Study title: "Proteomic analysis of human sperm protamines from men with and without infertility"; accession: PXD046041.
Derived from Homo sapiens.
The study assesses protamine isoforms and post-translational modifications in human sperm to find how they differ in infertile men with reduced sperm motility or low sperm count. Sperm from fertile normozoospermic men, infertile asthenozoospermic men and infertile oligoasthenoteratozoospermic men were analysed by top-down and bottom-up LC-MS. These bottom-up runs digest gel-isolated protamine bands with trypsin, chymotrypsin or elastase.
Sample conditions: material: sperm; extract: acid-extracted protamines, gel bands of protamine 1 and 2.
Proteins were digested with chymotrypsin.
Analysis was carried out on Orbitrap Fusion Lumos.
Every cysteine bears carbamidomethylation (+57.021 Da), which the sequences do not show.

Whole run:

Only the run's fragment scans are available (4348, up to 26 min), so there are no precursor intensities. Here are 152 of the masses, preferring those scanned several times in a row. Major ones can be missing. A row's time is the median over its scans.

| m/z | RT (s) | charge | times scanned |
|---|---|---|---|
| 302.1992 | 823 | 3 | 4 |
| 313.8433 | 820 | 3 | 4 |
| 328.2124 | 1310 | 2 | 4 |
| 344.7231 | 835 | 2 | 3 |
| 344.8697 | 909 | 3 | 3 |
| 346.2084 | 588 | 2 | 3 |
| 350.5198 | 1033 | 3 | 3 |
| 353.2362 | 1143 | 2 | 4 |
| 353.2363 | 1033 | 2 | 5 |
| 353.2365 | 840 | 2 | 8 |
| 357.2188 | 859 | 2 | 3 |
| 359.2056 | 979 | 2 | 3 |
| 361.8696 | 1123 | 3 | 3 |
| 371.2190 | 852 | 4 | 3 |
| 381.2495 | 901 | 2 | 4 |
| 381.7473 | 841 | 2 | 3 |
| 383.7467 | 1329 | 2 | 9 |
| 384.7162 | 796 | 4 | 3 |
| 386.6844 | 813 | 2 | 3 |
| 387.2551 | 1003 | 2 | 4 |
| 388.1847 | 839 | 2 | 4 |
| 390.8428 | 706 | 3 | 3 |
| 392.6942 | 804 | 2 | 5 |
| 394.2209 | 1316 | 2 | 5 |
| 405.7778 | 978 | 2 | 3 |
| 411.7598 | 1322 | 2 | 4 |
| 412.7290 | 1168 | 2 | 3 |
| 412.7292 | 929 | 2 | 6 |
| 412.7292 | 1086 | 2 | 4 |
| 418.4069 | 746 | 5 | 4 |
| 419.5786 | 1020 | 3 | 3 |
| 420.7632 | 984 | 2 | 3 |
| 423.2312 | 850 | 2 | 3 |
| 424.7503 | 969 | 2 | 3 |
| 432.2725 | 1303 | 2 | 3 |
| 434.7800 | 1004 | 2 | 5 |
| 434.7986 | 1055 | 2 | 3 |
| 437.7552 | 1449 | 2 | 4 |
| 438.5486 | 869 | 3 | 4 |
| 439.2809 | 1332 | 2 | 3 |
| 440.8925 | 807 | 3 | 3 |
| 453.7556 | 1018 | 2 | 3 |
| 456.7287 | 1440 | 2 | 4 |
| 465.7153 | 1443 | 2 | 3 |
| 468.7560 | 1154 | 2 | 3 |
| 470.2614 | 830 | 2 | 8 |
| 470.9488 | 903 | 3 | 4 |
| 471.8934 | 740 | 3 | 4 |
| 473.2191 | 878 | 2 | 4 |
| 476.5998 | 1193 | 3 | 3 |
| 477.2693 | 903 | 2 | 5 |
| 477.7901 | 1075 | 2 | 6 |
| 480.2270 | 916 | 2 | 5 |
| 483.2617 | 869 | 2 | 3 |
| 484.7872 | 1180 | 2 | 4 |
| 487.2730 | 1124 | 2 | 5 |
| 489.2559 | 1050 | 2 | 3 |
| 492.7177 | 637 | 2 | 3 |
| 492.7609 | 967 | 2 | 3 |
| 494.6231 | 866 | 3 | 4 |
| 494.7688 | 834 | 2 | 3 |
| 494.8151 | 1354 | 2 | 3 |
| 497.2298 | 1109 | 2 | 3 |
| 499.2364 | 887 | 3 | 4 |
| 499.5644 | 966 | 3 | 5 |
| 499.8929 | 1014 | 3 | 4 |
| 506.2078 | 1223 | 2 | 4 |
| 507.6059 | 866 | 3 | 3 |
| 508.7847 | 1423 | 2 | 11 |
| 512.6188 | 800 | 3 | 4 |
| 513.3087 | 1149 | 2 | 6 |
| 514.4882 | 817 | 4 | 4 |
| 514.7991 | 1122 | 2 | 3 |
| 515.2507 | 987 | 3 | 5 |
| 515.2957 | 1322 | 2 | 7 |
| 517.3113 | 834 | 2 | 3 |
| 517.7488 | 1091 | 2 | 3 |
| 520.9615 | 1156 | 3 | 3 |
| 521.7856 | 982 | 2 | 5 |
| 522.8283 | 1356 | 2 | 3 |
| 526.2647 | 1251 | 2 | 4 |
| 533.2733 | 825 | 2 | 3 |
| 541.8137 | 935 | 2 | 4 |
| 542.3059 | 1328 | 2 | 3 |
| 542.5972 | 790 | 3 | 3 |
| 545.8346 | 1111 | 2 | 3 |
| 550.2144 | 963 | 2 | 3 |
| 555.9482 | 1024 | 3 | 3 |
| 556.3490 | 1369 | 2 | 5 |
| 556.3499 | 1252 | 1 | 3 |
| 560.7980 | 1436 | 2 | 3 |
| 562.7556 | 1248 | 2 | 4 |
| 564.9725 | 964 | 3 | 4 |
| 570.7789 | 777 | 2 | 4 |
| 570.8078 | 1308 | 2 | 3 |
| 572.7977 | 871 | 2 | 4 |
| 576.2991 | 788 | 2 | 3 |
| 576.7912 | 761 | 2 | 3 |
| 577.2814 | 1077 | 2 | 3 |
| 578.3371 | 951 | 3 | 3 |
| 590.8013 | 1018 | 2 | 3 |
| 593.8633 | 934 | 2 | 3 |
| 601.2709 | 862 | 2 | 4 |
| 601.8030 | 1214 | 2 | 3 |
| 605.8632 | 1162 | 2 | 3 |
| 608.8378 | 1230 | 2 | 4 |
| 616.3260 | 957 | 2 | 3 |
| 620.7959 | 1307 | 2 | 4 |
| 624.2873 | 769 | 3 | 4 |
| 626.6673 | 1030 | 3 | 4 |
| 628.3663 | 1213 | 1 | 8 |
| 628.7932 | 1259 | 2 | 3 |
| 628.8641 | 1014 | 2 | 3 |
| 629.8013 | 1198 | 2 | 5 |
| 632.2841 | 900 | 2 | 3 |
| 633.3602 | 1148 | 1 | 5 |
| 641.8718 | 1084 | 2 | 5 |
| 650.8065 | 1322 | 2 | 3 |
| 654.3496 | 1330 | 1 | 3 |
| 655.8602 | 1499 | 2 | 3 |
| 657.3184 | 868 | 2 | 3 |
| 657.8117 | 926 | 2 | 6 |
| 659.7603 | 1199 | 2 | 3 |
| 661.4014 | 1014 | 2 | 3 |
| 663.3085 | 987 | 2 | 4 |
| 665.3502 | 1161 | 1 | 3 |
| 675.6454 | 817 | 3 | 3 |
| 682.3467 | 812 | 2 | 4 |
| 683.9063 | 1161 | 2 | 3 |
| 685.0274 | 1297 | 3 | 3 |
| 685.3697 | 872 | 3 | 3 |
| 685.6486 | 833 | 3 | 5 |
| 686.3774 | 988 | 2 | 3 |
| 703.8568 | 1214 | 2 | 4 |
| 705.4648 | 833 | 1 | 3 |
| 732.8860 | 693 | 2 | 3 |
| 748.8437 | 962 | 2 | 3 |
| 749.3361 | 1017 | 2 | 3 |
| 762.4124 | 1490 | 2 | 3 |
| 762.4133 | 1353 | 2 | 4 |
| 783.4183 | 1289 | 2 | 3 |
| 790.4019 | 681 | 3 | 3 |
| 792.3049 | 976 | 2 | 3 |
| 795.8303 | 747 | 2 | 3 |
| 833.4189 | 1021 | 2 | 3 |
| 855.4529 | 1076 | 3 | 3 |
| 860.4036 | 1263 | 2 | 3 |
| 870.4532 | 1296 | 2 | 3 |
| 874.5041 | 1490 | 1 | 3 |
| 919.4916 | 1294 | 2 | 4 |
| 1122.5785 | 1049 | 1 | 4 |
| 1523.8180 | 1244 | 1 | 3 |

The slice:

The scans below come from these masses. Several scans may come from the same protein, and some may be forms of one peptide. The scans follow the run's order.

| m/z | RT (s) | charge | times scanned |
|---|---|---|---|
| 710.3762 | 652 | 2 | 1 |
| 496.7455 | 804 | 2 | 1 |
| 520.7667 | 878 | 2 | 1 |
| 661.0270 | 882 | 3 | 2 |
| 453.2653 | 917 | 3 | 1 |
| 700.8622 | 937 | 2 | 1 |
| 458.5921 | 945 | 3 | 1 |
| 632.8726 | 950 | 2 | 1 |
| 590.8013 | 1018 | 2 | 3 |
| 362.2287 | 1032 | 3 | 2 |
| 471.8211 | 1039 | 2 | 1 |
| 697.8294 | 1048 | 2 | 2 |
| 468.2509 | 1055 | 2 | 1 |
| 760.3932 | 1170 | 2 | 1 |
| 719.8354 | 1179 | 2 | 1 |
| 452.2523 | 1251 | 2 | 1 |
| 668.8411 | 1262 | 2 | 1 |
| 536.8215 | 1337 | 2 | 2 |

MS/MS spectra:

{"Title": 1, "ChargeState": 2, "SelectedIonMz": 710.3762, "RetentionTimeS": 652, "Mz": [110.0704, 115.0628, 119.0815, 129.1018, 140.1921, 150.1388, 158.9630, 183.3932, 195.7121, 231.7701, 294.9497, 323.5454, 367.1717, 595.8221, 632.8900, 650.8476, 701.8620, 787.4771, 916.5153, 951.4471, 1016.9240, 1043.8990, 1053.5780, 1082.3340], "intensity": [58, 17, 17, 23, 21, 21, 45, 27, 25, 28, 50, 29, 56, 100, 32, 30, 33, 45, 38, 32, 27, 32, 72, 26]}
Peak annotations:
787.4771	y7
916.5153	y8
1053.5780	y9
595.8221	y10++
367.1717	b3
650.8476	b11++
701.8620	precursor-NH3++
110.0704	Imm-H
Peptide matches: {"TQHHEVNVRKAT": "90%"}
Protein: Histone H1t (H1-6, P22492)

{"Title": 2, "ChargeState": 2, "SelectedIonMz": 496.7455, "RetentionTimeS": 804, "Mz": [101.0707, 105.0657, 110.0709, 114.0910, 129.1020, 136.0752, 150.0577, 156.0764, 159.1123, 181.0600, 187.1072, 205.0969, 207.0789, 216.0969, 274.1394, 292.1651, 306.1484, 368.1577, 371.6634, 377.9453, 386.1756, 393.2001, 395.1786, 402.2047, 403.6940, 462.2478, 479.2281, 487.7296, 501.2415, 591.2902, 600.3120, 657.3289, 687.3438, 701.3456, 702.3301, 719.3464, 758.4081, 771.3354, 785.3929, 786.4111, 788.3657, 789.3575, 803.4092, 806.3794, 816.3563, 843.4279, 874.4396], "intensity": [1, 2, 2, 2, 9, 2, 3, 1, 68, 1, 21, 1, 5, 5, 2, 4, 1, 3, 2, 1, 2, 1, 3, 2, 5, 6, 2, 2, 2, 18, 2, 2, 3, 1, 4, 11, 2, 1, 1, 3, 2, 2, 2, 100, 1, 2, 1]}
Peak annotations:
150.0577	y1
207.0789	y2
306.1484	y3
462.2478	y4
591.2902	y5
719.3464	y6
806.3794	y7
403.6940	y7++
187.1072	b2
274.1394	b3
687.3438	b6
786.4111	b7
843.4279	b8
701.3456	y6-H2O
788.3657	y7-H2O
789.3575	y7-NH3
395.1786	y7-NH3++
159.1123	a2
758.4081	a7
216.0969	int. SQ
501.2415	int. SQER
101.0707	Imm-Q
Peptide matches: {"SVSQERVGM": "99%"}
Protein: Histone H1t (H1-6, P22492)

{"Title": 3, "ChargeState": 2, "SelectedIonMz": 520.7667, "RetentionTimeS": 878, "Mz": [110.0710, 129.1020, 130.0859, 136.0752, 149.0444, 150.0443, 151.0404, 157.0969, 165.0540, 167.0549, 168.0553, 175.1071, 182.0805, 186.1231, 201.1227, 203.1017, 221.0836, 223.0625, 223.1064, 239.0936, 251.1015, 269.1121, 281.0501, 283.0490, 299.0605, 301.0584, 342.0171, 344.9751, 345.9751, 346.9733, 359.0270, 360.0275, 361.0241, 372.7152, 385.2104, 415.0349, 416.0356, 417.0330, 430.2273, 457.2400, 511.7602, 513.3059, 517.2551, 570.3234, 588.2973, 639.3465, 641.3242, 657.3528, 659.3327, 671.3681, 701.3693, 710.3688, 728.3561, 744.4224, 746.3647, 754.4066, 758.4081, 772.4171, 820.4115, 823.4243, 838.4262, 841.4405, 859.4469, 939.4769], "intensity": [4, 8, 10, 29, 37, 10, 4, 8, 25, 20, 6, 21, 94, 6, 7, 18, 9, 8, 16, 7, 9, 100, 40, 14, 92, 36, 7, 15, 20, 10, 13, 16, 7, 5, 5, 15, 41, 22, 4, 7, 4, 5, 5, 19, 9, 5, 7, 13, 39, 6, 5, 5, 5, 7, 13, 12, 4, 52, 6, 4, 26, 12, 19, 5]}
Peak annotations:
182.0805	y1
269.1121	y2
838.4262	y8
939.4769	y9
203.1017	b2
517.2551	b5
588.2973	b6
659.3327	b7
772.4171	b8
859.4469	b9
430.2273	b9++
251.1015	y2-H2O
820.4115	y8-H2O
641.3242	b7-H2O
754.4066	b8-H2O
841.4405	b9-H2O
175.1071	a2
744.4224	a8
511.7602	precursor-H2O++
186.1231	int. GK
201.1227	int. LS
136.0752	Imm-Y
Peptide matches: {"TTGKEAALSY": "98%"}
Protein: Phospholipase A2, membrane associated (PLA2G2A, P14555)

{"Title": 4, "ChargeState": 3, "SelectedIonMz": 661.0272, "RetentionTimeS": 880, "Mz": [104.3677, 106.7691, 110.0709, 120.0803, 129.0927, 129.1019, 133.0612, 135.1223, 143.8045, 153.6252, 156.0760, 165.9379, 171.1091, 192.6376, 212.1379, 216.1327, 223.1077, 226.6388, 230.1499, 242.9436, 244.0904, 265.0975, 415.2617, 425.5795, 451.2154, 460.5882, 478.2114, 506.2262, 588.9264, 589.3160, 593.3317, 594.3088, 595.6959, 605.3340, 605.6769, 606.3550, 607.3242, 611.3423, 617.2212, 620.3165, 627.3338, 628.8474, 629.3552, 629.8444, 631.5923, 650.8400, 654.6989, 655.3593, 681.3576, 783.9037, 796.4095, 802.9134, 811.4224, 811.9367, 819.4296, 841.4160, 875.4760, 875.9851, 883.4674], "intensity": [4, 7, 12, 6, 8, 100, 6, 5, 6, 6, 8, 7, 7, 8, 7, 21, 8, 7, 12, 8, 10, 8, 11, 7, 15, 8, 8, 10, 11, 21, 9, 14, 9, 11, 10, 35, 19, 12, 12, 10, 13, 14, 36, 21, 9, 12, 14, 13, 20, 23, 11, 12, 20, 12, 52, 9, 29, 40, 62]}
Peak annotations:
681.3576	y5
796.4095	y6
627.3338	y10++
783.9037	y13++
819.4296	y14++
883.4674	y15++
589.3160	y15+++
216.1327	b2
415.2617	b4
593.3317	b11++
655.3593	precursor-NH3+++
Peptide matches: {"SKKAALEKSLEDTKNRY": "90%"}
Protein: Keratin, type I cytoskeletal 9 (KRT9, P35527) (or a close relative), a common contaminant

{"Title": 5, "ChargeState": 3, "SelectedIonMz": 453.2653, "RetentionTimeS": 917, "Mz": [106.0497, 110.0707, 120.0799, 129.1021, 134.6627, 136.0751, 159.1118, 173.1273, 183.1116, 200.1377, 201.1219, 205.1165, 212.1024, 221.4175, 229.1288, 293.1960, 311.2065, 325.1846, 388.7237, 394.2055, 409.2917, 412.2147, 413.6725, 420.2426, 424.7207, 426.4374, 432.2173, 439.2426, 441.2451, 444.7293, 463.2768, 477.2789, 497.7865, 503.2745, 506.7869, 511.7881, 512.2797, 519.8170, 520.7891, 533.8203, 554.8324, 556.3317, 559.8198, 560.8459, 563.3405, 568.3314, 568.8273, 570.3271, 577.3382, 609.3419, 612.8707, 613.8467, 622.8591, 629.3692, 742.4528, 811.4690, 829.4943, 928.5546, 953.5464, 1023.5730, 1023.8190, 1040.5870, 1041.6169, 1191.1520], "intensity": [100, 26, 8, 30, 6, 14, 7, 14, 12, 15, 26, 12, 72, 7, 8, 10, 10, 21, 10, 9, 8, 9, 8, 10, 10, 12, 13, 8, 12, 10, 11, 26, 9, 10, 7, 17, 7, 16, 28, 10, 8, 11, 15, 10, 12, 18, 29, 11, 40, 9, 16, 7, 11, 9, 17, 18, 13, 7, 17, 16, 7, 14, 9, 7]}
Peak annotations:
106.0497	y1
205.1165	y2
622.8591	y12++
201.1219	b2
742.4528	b7
953.5464	b9
477.2789	b9++
533.8203	b10++
577.3382	b11++
570.3271	y11-H2O++
613.8467	y12-H2O++
183.1116	b2-H2O
568.3314	b11-H2O++
568.8273	b11-NH3++
173.1273	a2
325.1846	int. PNL
412.2147	int. PNLS
Peptide matches: {"ISASRKVPNLSVS": "99%"}
Protein: Histone H1t (H1-6, P22492)

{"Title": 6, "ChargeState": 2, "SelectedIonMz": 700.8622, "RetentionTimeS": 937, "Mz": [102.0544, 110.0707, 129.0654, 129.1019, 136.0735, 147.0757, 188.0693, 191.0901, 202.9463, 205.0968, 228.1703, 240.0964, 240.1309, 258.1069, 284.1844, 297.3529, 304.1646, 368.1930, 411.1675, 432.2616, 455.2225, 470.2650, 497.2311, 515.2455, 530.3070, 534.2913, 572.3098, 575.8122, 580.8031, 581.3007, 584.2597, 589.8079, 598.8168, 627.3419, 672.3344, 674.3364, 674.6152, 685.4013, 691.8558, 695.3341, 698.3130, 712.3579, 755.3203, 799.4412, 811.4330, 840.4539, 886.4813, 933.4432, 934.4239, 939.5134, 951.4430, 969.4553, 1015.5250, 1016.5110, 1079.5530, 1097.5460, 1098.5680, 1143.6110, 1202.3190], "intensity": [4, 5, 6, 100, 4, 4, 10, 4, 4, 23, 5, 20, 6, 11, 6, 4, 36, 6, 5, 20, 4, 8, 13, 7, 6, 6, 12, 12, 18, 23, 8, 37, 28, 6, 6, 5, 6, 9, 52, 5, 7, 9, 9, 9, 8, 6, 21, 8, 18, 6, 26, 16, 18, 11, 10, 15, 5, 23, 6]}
Peak annotations:
205.0968	y1
304.1646	y2
432.2616	y3
685.4013	y6
799.4412	y7
886.4813	y8
1015.5250	y9
1143.6110	y10
572.3098	y10++
258.1069	b2
515.2455	b4
969.4553	b9
1097.5460	b10
598.8168	b11++
627.3419	y11-H2O++
240.0964	b2-H2O
368.1930	b3-H2O
497.2311	b4-H2O
584.2597	b5-H2O
698.3130	b6-H2O
755.3203	b7-H2O
951.4430	b9-H2O
1079.5530	b10-H2O
589.8079	b11-H2O++
102.0544	a1
691.8558	precursor-H2O++
228.1703	int. VK
Peptide matches: {"EQKESNGPVKVW": "99%"}
Protein: Superoxide dismutase [Cu-Zn] (SOD1, P00441)

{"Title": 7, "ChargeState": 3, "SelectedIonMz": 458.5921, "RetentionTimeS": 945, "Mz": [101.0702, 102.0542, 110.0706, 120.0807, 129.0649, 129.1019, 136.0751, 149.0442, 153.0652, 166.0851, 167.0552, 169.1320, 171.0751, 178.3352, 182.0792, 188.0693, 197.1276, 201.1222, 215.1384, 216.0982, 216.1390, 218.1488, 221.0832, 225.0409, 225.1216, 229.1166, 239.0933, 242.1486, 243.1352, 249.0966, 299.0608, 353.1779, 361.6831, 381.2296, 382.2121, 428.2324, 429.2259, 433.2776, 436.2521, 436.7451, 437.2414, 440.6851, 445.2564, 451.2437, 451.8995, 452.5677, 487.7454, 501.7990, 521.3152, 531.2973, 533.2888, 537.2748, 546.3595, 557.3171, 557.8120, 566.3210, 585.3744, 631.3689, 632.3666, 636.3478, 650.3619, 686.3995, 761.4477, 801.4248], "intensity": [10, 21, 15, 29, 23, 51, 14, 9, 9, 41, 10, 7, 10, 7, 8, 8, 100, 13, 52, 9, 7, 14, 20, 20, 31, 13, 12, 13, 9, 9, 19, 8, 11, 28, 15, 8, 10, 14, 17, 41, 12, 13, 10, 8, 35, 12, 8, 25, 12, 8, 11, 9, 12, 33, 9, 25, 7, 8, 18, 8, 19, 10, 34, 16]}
Peak annotations:
218.1488	y2
433.2776	y4
546.3595	y5
761.4477	y7
381.2296	y7++
445.2564	y8++
501.7990	y9++
566.3210	y10++
243.1352	b2
201.1222	y2-NH3
436.2521	y8-H2O++
436.7451	y8-NH3++
557.3171	y10-H2O++
557.8120	y10-NH3++
225.1216	b2-H2O
102.0542	a1
215.1384	a2
101.0702	Imm-Q
Peptide matches: {"EIELQSQLSKKA": "99%"}
Protein: Keratin, type I cytoskeletal 9 (KRT9, P35527) (or a close relative), a common contaminant

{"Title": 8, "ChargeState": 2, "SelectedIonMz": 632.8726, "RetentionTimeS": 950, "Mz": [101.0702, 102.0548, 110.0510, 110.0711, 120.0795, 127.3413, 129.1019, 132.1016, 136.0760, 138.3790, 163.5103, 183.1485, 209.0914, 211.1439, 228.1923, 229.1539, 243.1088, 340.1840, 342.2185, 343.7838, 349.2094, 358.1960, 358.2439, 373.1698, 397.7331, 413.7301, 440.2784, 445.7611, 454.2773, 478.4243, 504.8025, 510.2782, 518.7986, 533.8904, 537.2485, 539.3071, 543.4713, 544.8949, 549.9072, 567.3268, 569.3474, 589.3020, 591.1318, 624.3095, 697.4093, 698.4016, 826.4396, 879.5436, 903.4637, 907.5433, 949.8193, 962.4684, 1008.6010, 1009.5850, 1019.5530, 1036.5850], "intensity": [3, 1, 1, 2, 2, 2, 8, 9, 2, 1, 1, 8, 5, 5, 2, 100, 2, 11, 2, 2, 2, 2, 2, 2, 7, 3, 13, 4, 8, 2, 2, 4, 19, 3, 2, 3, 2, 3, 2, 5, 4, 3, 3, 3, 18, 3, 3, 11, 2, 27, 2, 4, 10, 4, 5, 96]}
Peak annotations:
132.1016	y1
229.1539	y2
358.1960	y3
342.2185	b3
569.3474	b5
697.4093	b6
349.2094	b6++
397.7331	b7++
907.5433	b8
454.2773	b8++
1036.5850	b9
518.7986	b9++
567.3268	b10++
211.1439	y2-H2O
340.1840	y3-H2O
445.7611	b8-NH3++
1019.5530	b9-NH3
510.2782	b9-NH3++
879.5436	a8
243.1088	int. NQ
101.0702	Imm-Q
102.0548	Imm-E
Peptide matches: {"GKRINQPIEPL": "99%"}
Protein: Cilia- and flagella-associated protein 90 (CFAP90, A4QMS7)

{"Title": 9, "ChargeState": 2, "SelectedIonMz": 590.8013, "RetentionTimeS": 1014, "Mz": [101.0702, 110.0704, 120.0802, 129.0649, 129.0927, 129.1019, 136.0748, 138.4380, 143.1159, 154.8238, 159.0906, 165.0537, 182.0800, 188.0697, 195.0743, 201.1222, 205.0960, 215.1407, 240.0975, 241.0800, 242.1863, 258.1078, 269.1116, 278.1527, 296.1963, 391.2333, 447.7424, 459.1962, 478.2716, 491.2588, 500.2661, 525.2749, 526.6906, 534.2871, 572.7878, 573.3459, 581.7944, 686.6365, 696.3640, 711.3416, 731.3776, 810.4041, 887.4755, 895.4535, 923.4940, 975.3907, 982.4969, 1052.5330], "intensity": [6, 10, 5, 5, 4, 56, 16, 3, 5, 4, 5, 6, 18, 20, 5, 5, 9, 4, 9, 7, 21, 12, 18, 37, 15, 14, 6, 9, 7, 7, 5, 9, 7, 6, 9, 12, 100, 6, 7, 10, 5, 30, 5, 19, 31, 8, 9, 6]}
Peak annotations:
182.0800	y1
269.1116	y2
696.3640	y6
810.4041	y7
923.4940	y8
1052.5330	y9
258.1078	b2
500.2661	b9++
240.0975	b2-H2O
241.0800	b2-NH3
711.3416	b6-NH3
895.4535	b8-NH3
447.7424	b8-H2O++
982.4969	b9-NH3
491.2588	b9-H2O++
101.0702	a1
581.7944	precursor-H2O++
136.0748	Imm-Y
Peptide matches: {"QELNSRLASY": "99%"}
Protein: Keratin, type I cytoskeletal 9 (KRT9, P35527) (or a close relative), a common contaminant

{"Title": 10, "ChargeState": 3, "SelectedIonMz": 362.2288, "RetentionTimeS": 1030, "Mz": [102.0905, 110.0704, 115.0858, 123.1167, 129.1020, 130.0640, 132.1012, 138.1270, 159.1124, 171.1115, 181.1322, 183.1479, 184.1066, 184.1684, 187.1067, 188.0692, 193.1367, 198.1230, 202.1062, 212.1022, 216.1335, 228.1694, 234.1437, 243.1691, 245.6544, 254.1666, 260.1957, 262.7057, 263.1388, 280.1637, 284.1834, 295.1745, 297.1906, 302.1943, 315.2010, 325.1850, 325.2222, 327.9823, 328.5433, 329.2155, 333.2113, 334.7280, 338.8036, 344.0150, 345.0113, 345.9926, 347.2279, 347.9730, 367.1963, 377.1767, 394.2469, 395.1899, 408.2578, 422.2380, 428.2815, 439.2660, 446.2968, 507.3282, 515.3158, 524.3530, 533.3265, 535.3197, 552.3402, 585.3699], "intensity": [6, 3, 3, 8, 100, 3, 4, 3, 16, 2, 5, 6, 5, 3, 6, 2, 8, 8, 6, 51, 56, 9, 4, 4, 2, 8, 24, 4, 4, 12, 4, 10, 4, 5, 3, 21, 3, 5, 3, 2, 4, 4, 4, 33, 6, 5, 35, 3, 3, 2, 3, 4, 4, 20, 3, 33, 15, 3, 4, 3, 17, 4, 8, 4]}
Peak annotations:
132.1012	y1
260.1957	y2
347.2279	y3
446.2968	y4
533.3265	y5
228.1694	b2
325.2222	b3
439.2660	b4
243.1691	y2-NH3
329.2155	y3-H2O
428.2815	y4-H2O
515.3158	y5-H2O
422.2380	b4-NH3
535.3197	b5-NH3
297.1906	int. VSK-H2O
315.2010	int. VSK
325.1850	int. PNL
Peptide matches: {"KVPNLSVSKL": "99%"}
Protein: Histone H1t (H1-6, P22492)

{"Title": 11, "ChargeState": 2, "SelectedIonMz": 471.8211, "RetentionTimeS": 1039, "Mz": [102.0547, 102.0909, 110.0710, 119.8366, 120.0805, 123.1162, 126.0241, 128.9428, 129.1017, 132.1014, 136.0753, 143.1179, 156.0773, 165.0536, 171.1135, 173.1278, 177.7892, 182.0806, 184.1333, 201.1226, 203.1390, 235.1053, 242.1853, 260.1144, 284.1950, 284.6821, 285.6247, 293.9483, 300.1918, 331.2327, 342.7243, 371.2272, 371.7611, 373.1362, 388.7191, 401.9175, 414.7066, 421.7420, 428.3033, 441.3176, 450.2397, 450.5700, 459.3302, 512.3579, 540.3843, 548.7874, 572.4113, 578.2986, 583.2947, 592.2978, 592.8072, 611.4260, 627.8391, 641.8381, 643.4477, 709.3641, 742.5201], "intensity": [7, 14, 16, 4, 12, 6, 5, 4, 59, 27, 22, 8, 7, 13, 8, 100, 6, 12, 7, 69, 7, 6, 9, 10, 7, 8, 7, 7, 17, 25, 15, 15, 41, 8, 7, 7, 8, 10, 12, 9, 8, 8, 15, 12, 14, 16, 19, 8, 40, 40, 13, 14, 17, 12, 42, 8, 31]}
Peak annotations:
132.1014	y1
203.1390	y2
331.2327	y3
459.3302	y4
572.4113	y5
643.4477	y6
742.5201	y7
371.7611	y7++
428.3033	y8++
201.1226	b2
300.1918	b3
371.2272	b4
441.3176	y4-H2O
173.1278	a2
143.1179	int. VA-CO
171.1135	int. VA
242.1853	int. LK
284.1950	int. LVA
Peptide matches: {"SLVALKKAL": "99%"}
Protein: Histone H1t (H1-6, P22492)

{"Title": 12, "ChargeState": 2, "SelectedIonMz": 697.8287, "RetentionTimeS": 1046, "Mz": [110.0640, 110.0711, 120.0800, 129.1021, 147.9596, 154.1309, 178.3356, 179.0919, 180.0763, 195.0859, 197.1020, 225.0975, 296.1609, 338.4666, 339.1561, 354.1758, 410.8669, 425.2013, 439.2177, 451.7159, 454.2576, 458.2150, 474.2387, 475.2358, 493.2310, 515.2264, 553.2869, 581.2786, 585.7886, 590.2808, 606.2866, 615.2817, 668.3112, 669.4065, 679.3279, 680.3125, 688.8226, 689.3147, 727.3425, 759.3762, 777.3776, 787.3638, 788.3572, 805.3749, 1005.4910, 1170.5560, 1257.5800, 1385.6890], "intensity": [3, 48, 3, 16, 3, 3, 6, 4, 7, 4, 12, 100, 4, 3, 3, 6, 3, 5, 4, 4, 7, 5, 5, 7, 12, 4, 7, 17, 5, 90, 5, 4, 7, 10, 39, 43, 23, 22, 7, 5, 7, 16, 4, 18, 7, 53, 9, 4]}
Peak annotations:
493.2310	y4
590.2808	y5
727.3425	y6
1170.5560	y10
585.7886	y10++
1257.5800	y11
225.0975	b2
668.3112	b6
805.3749	b7
451.7159	b8++
615.2817	b11++
787.3638	b7-H2O
788.3572	b7-NH3
606.2866	b11-H2O++
197.1020	a2
777.3776	a7
688.8226	precursor-H2O++
689.3147	precursor-NH3++
296.1609	int. PPT
425.2013	int. PPTE
581.2786	int. PAFQH
110.0711	Imm-H
120.0800	Imm-F
Peptide matches: {"HSPAFQHPPTEF": "99%"}
Protein: Clusterin (CLU, P10909)

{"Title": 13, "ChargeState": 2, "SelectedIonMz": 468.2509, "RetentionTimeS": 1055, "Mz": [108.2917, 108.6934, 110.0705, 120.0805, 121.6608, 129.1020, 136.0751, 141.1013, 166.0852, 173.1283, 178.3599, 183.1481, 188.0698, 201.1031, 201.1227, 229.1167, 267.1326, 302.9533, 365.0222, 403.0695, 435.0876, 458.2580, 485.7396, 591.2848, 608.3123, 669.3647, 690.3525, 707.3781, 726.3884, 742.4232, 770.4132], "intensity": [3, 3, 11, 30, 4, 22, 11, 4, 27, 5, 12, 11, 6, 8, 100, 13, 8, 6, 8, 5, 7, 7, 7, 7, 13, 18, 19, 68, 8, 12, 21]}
Peak annotations:
166.0852	y1
267.1326	y2
608.3123	y5
707.3781	y6
229.1167	b2
669.3647	b6
770.4132	b7
591.2848	y5-NH3
690.3525	y6-NH3
201.1227	a2
120.0805	Imm-F
Peptide matches: {"DIVRANTF": "95%"}
Protein: Malate dehydrogenase, mitochondrial (MDH2, P40926)

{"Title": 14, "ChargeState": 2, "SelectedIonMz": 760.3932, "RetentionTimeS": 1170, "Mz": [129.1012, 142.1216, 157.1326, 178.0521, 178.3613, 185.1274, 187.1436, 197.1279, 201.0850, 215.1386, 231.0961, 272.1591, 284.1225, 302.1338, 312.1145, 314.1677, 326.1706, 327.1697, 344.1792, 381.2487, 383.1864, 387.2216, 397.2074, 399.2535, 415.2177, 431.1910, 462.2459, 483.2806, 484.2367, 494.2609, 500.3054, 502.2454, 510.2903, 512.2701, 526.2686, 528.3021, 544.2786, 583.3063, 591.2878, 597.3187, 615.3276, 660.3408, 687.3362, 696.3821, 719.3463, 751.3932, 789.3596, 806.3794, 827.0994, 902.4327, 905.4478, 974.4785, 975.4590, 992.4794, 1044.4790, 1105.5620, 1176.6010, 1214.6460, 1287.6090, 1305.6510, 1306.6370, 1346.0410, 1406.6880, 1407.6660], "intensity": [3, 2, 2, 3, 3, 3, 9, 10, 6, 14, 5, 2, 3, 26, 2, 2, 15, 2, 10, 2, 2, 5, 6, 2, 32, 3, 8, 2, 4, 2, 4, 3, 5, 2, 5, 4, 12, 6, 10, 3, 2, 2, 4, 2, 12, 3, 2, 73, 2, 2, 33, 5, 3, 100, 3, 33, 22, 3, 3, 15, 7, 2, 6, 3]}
Against scan 2, this peptide measures about 527.30 Da heavier. Shared peaks include that scan's y4, y5, y6 and y7. Shifted by that mass: that scan's b6 to 1214.6460 (b11 here).
Peak annotations:
462.2459	y4
591.2878	y5
719.3463	y6
806.3794	y7
905.4478	y8
992.4794	y9
1105.5620	y10
1176.6010	y11
1305.6510	y12
1406.6880	y13
215.1386	b2
344.1792	b3
415.2177	b4
528.3021	b5
615.3276	b6
1214.6460	b11
789.3596	y7-NH3
974.4785	y9-H2O
975.4590	y9-NH3
544.2786	y10-H2O++
197.1279	b2-H2O
326.1706	b3-H2O
397.2074	b4-H2O
510.2903	b5-H2O
597.3187	b6-H2O
696.3821	b7-H2O
187.1436	a2
387.2216	a4
500.3054	a5
751.3932	precursor-H2O++
157.1326	int. AL-CO
185.1274	int. AL
201.0850	int. EA
231.0961	int. TE
272.1591	int. ALS
284.1225	int. TEA-H2O
302.1338	int. TEA
314.1677	int. EAL
Peptide matches: {"ITEALSVSQERVGM": "99%"}
Protein: Histone H1t (H1-6, P22492)

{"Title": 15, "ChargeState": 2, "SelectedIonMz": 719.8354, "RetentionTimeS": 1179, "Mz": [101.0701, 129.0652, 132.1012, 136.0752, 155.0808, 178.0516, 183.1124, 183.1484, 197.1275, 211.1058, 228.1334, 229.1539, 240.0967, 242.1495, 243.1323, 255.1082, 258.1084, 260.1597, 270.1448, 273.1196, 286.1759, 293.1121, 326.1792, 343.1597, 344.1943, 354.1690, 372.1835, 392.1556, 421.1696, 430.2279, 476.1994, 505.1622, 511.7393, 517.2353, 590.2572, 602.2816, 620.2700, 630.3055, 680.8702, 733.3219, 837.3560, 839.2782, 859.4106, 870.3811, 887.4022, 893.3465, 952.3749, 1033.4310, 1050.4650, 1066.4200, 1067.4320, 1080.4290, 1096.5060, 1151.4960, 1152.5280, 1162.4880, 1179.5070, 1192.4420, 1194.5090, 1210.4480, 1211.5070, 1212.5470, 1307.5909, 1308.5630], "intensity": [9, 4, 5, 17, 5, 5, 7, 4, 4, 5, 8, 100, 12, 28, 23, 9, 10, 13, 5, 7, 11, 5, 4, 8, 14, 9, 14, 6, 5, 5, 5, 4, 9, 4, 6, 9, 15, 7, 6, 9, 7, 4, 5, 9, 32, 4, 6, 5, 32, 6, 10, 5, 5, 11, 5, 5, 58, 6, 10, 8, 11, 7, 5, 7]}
Peak annotations:
132.1012	y1
260.1597	y2
1096.5060	y8
228.1334	b2
343.1597	b3
630.3055	b5
887.4022	b7
1050.4650	b8
1179.5070	b9
590.2572	b9++
242.1495	y2-H2O
243.1323	y2-NH3
1194.5090	y9-NH3
211.1058	b2-NH3
870.3811	b7-NH3
1033.4310	b8-NH3
1162.4880	b9-NH3
859.4106	a7
421.1696	int. QEY
101.0701	Imm-Q
136.0752	Imm-Y
Peptide matches: {"LNDMRQEYEQL": "99%"}
Protein: Keratin, type I cytoskeletal 9 (KRT9, P35527) (or a close relative), a common contaminant

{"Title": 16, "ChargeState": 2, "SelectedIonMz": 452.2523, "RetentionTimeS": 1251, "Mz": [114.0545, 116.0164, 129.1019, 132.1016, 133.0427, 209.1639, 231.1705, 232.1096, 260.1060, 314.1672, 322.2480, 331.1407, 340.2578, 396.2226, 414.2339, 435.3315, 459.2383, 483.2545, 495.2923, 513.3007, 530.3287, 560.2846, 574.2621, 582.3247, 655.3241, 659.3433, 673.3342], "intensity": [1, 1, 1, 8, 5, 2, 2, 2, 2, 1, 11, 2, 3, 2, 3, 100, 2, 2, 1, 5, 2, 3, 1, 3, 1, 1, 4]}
Peak annotations:
132.1016	y1
231.1705	y2
114.0545	b1
414.2339	b4
513.3007	b5
673.3342	b6
396.2226	b4-H2O
495.2923	b5-H2O
655.3241	b6-H2O
133.0427	Imm-C(cam)
Peptide matches: {"[+42.0106]-ATKAVCVL": "85%", "anything else": "15%"}
Protein: Superoxide dismutase [Cu-Zn] (SOD1, P00441)

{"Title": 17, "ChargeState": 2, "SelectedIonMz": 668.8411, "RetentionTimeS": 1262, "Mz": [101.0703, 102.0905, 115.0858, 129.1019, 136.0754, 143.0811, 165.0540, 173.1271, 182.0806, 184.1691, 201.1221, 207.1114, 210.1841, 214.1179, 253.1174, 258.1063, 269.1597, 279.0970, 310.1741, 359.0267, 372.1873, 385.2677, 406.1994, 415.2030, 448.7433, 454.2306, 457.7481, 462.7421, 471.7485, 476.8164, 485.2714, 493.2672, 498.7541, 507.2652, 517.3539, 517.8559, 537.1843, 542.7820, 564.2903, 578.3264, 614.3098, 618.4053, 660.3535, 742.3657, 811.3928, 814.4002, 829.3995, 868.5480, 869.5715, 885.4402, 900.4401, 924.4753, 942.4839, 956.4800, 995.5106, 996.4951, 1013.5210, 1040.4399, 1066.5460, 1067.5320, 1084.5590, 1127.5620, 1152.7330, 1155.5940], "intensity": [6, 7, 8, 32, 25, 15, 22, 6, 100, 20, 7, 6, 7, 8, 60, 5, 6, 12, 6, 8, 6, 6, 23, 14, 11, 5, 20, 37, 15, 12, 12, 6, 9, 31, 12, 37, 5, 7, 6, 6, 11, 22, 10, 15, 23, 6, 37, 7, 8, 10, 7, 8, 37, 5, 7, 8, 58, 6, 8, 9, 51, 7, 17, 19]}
Peak annotations:
182.0806	y1
253.1174	y2
372.1873	b3
485.2714	b4
614.3098	b5
742.3657	b6
829.3995	b7
415.2030	b7++
942.4839	b8
471.7485	b8++
1013.5210	b9
507.2652	b9++
1084.5590	b10
542.7820	b10++
1155.5940	b11
811.3928	b7-H2O
406.1994	b7-H2O++
924.4753	b8-H2O
462.7421	b8-H2O++
995.5106	b9-H2O
996.4951	b9-NH3
498.7541	b9-NH3++
1066.5460	b10-H2O
1067.5320	b10-NH3
115.0858	int. AA-CO
143.0811	int. AA
173.1271	int. SL-CO
201.1221	int. SL
214.1179	int. AAA
258.1063	int. EQ
101.0703	Imm-Q
136.0754	Imm-Y
Peptide matches: {"KQDLEQSLAAAY": "99%"}
Protein: Ciliary microtubule inner protein 3 (CIMIP3, X6R8D5)

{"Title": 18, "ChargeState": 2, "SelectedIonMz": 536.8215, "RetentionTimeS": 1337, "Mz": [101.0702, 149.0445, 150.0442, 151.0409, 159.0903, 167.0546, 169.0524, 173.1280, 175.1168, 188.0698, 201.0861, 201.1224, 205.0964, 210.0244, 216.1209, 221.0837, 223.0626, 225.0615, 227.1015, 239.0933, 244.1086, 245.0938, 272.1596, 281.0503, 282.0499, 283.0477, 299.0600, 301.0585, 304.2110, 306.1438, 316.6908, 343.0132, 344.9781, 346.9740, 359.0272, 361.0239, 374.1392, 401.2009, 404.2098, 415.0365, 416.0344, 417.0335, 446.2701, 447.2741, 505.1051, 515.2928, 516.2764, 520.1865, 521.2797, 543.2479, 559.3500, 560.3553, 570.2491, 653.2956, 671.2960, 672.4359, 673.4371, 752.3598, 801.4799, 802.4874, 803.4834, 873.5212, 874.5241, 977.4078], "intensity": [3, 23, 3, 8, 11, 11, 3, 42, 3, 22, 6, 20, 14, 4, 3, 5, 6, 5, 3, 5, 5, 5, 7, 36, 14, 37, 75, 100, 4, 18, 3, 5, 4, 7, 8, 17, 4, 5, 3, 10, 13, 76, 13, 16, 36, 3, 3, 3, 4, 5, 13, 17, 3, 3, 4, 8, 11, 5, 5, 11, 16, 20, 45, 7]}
Peak annotations:
175.1168	y1
446.2701	y4
559.3500	y5
672.4359	y6
801.4799	y7
201.1224	b2
272.1596	b3
401.2009	b4
173.1280	a2
Peptide matches: {"SLAEIIGITR": "85%", "anything else": "15%"}
Protein: Leucine-rich repeat-containing protein 37A (LRRC37A, A6NMS7) (or a close relative)

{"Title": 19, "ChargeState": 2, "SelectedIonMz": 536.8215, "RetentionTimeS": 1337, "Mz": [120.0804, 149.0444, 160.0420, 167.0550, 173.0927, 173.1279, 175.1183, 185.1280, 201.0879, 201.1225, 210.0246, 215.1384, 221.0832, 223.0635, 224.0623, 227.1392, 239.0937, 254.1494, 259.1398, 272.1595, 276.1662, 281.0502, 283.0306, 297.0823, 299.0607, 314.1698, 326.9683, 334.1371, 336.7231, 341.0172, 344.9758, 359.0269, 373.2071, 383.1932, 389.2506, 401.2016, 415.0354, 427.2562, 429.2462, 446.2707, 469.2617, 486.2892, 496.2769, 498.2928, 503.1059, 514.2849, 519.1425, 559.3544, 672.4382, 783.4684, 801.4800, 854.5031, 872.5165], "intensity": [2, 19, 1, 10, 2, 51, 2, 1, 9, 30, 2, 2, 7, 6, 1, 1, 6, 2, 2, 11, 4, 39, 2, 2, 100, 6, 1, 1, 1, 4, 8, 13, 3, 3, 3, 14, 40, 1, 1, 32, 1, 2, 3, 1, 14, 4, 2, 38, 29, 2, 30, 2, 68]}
Same precursor as scan 18 and at about the same time. Recurring here: scan 18's b2, b3, b4, y1, y4, y5, y6 and y7.
Peak annotations:
175.1183	y1
276.1662	y2
389.2506	y3
446.2707	y4
559.3544	y5
672.4382	y6
336.7231	y6++
801.4800	y7
872.5165	y8
201.1225	b2
272.1595	b3
401.2016	b4
514.2849	b5
259.1398	y2-NH3
429.2462	y4-NH3
783.4684	y7-H2O
854.5031	y8-H2O
254.1494	b3-H2O
383.1932	b4-H2O
496.2769	b5-H2O
173.1279	a2
373.2071	a4
486.2892	a5
173.0927	int. AE-CO
185.1280	int. LA
201.0879	int. AE
215.1384	int. IT
314.1698	int. LAE
427.2562	int. LAEI
Peptide matches: {"SLAEIIGITR": "99%"}
Protein: Leucine-rich repeat-containing protein 37A (LRRC37A, A6NMS7) (or a close relative)

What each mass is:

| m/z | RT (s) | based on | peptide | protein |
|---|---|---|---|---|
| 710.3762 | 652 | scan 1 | TQHHEVNVRKAT | H1-6 |
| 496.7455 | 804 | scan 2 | SVSQERVGM | H1-6 |
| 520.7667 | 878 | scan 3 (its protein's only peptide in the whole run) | TTGKEAALSY | PLA2G2A (rests on one peptide) |
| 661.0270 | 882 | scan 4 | SKKAALEKSLEDTKNRY | KRT9 (or a close relative), a contaminant |
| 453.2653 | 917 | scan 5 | ISASRKVPNLSVS | H1-6 |
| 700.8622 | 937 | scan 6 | EQKESNGPVKVW | SOD1 |
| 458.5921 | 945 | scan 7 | EIELQSQLSKKA | KRT9 (or a close relative), a contaminant |
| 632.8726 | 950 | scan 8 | GKRINQPIEPL | CFAP90 |
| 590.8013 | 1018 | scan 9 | QELNSRLASY | KRT9 (or a close relative), a contaminant |
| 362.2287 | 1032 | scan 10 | KVPNLSVSKL | H1-6 |
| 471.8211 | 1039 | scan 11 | SLVALKKAL | H1-6 |
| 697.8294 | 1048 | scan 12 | HSPAFQHPPTEF | CLU |
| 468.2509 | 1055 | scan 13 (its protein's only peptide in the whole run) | DIVRANTF | MDH2 (rests on one peptide) |
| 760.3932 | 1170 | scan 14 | ITEALSVSQERVGM | H1-6 |
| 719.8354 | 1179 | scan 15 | LNDMRQEYEQL | KRT9 (or a close relative), a contaminant |
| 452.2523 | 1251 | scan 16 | [+42.0106]-ATKAVCVL | SOD1 |
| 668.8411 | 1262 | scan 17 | KQDLEQSLAAAY | CIMIP3 |
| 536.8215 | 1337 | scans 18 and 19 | SLAEIIGITR | LRRC37A (or a close relative) |

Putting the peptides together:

- Scans 1, 2, 5, 10, 11 and 14: 6 peptides of Histone H1t (H1-6, P22492). These scans cover residues 33-70 and 193-204 of its 207 residues.
- Scans 4, 7, 9 and 15: 4 peptides of Keratin, type I cytoskeletal 9 (KRT9, P35527), a common contaminant. These scans cover residues 158-167, 323-333 and 381-405 of its 623 residues.
- Scans 6 and 16: 2 peptides of Superoxide dismutase [Cu-Zn] (SOD1, P00441). These scans cover residues 2-9 and 22-33 of its 154 residues.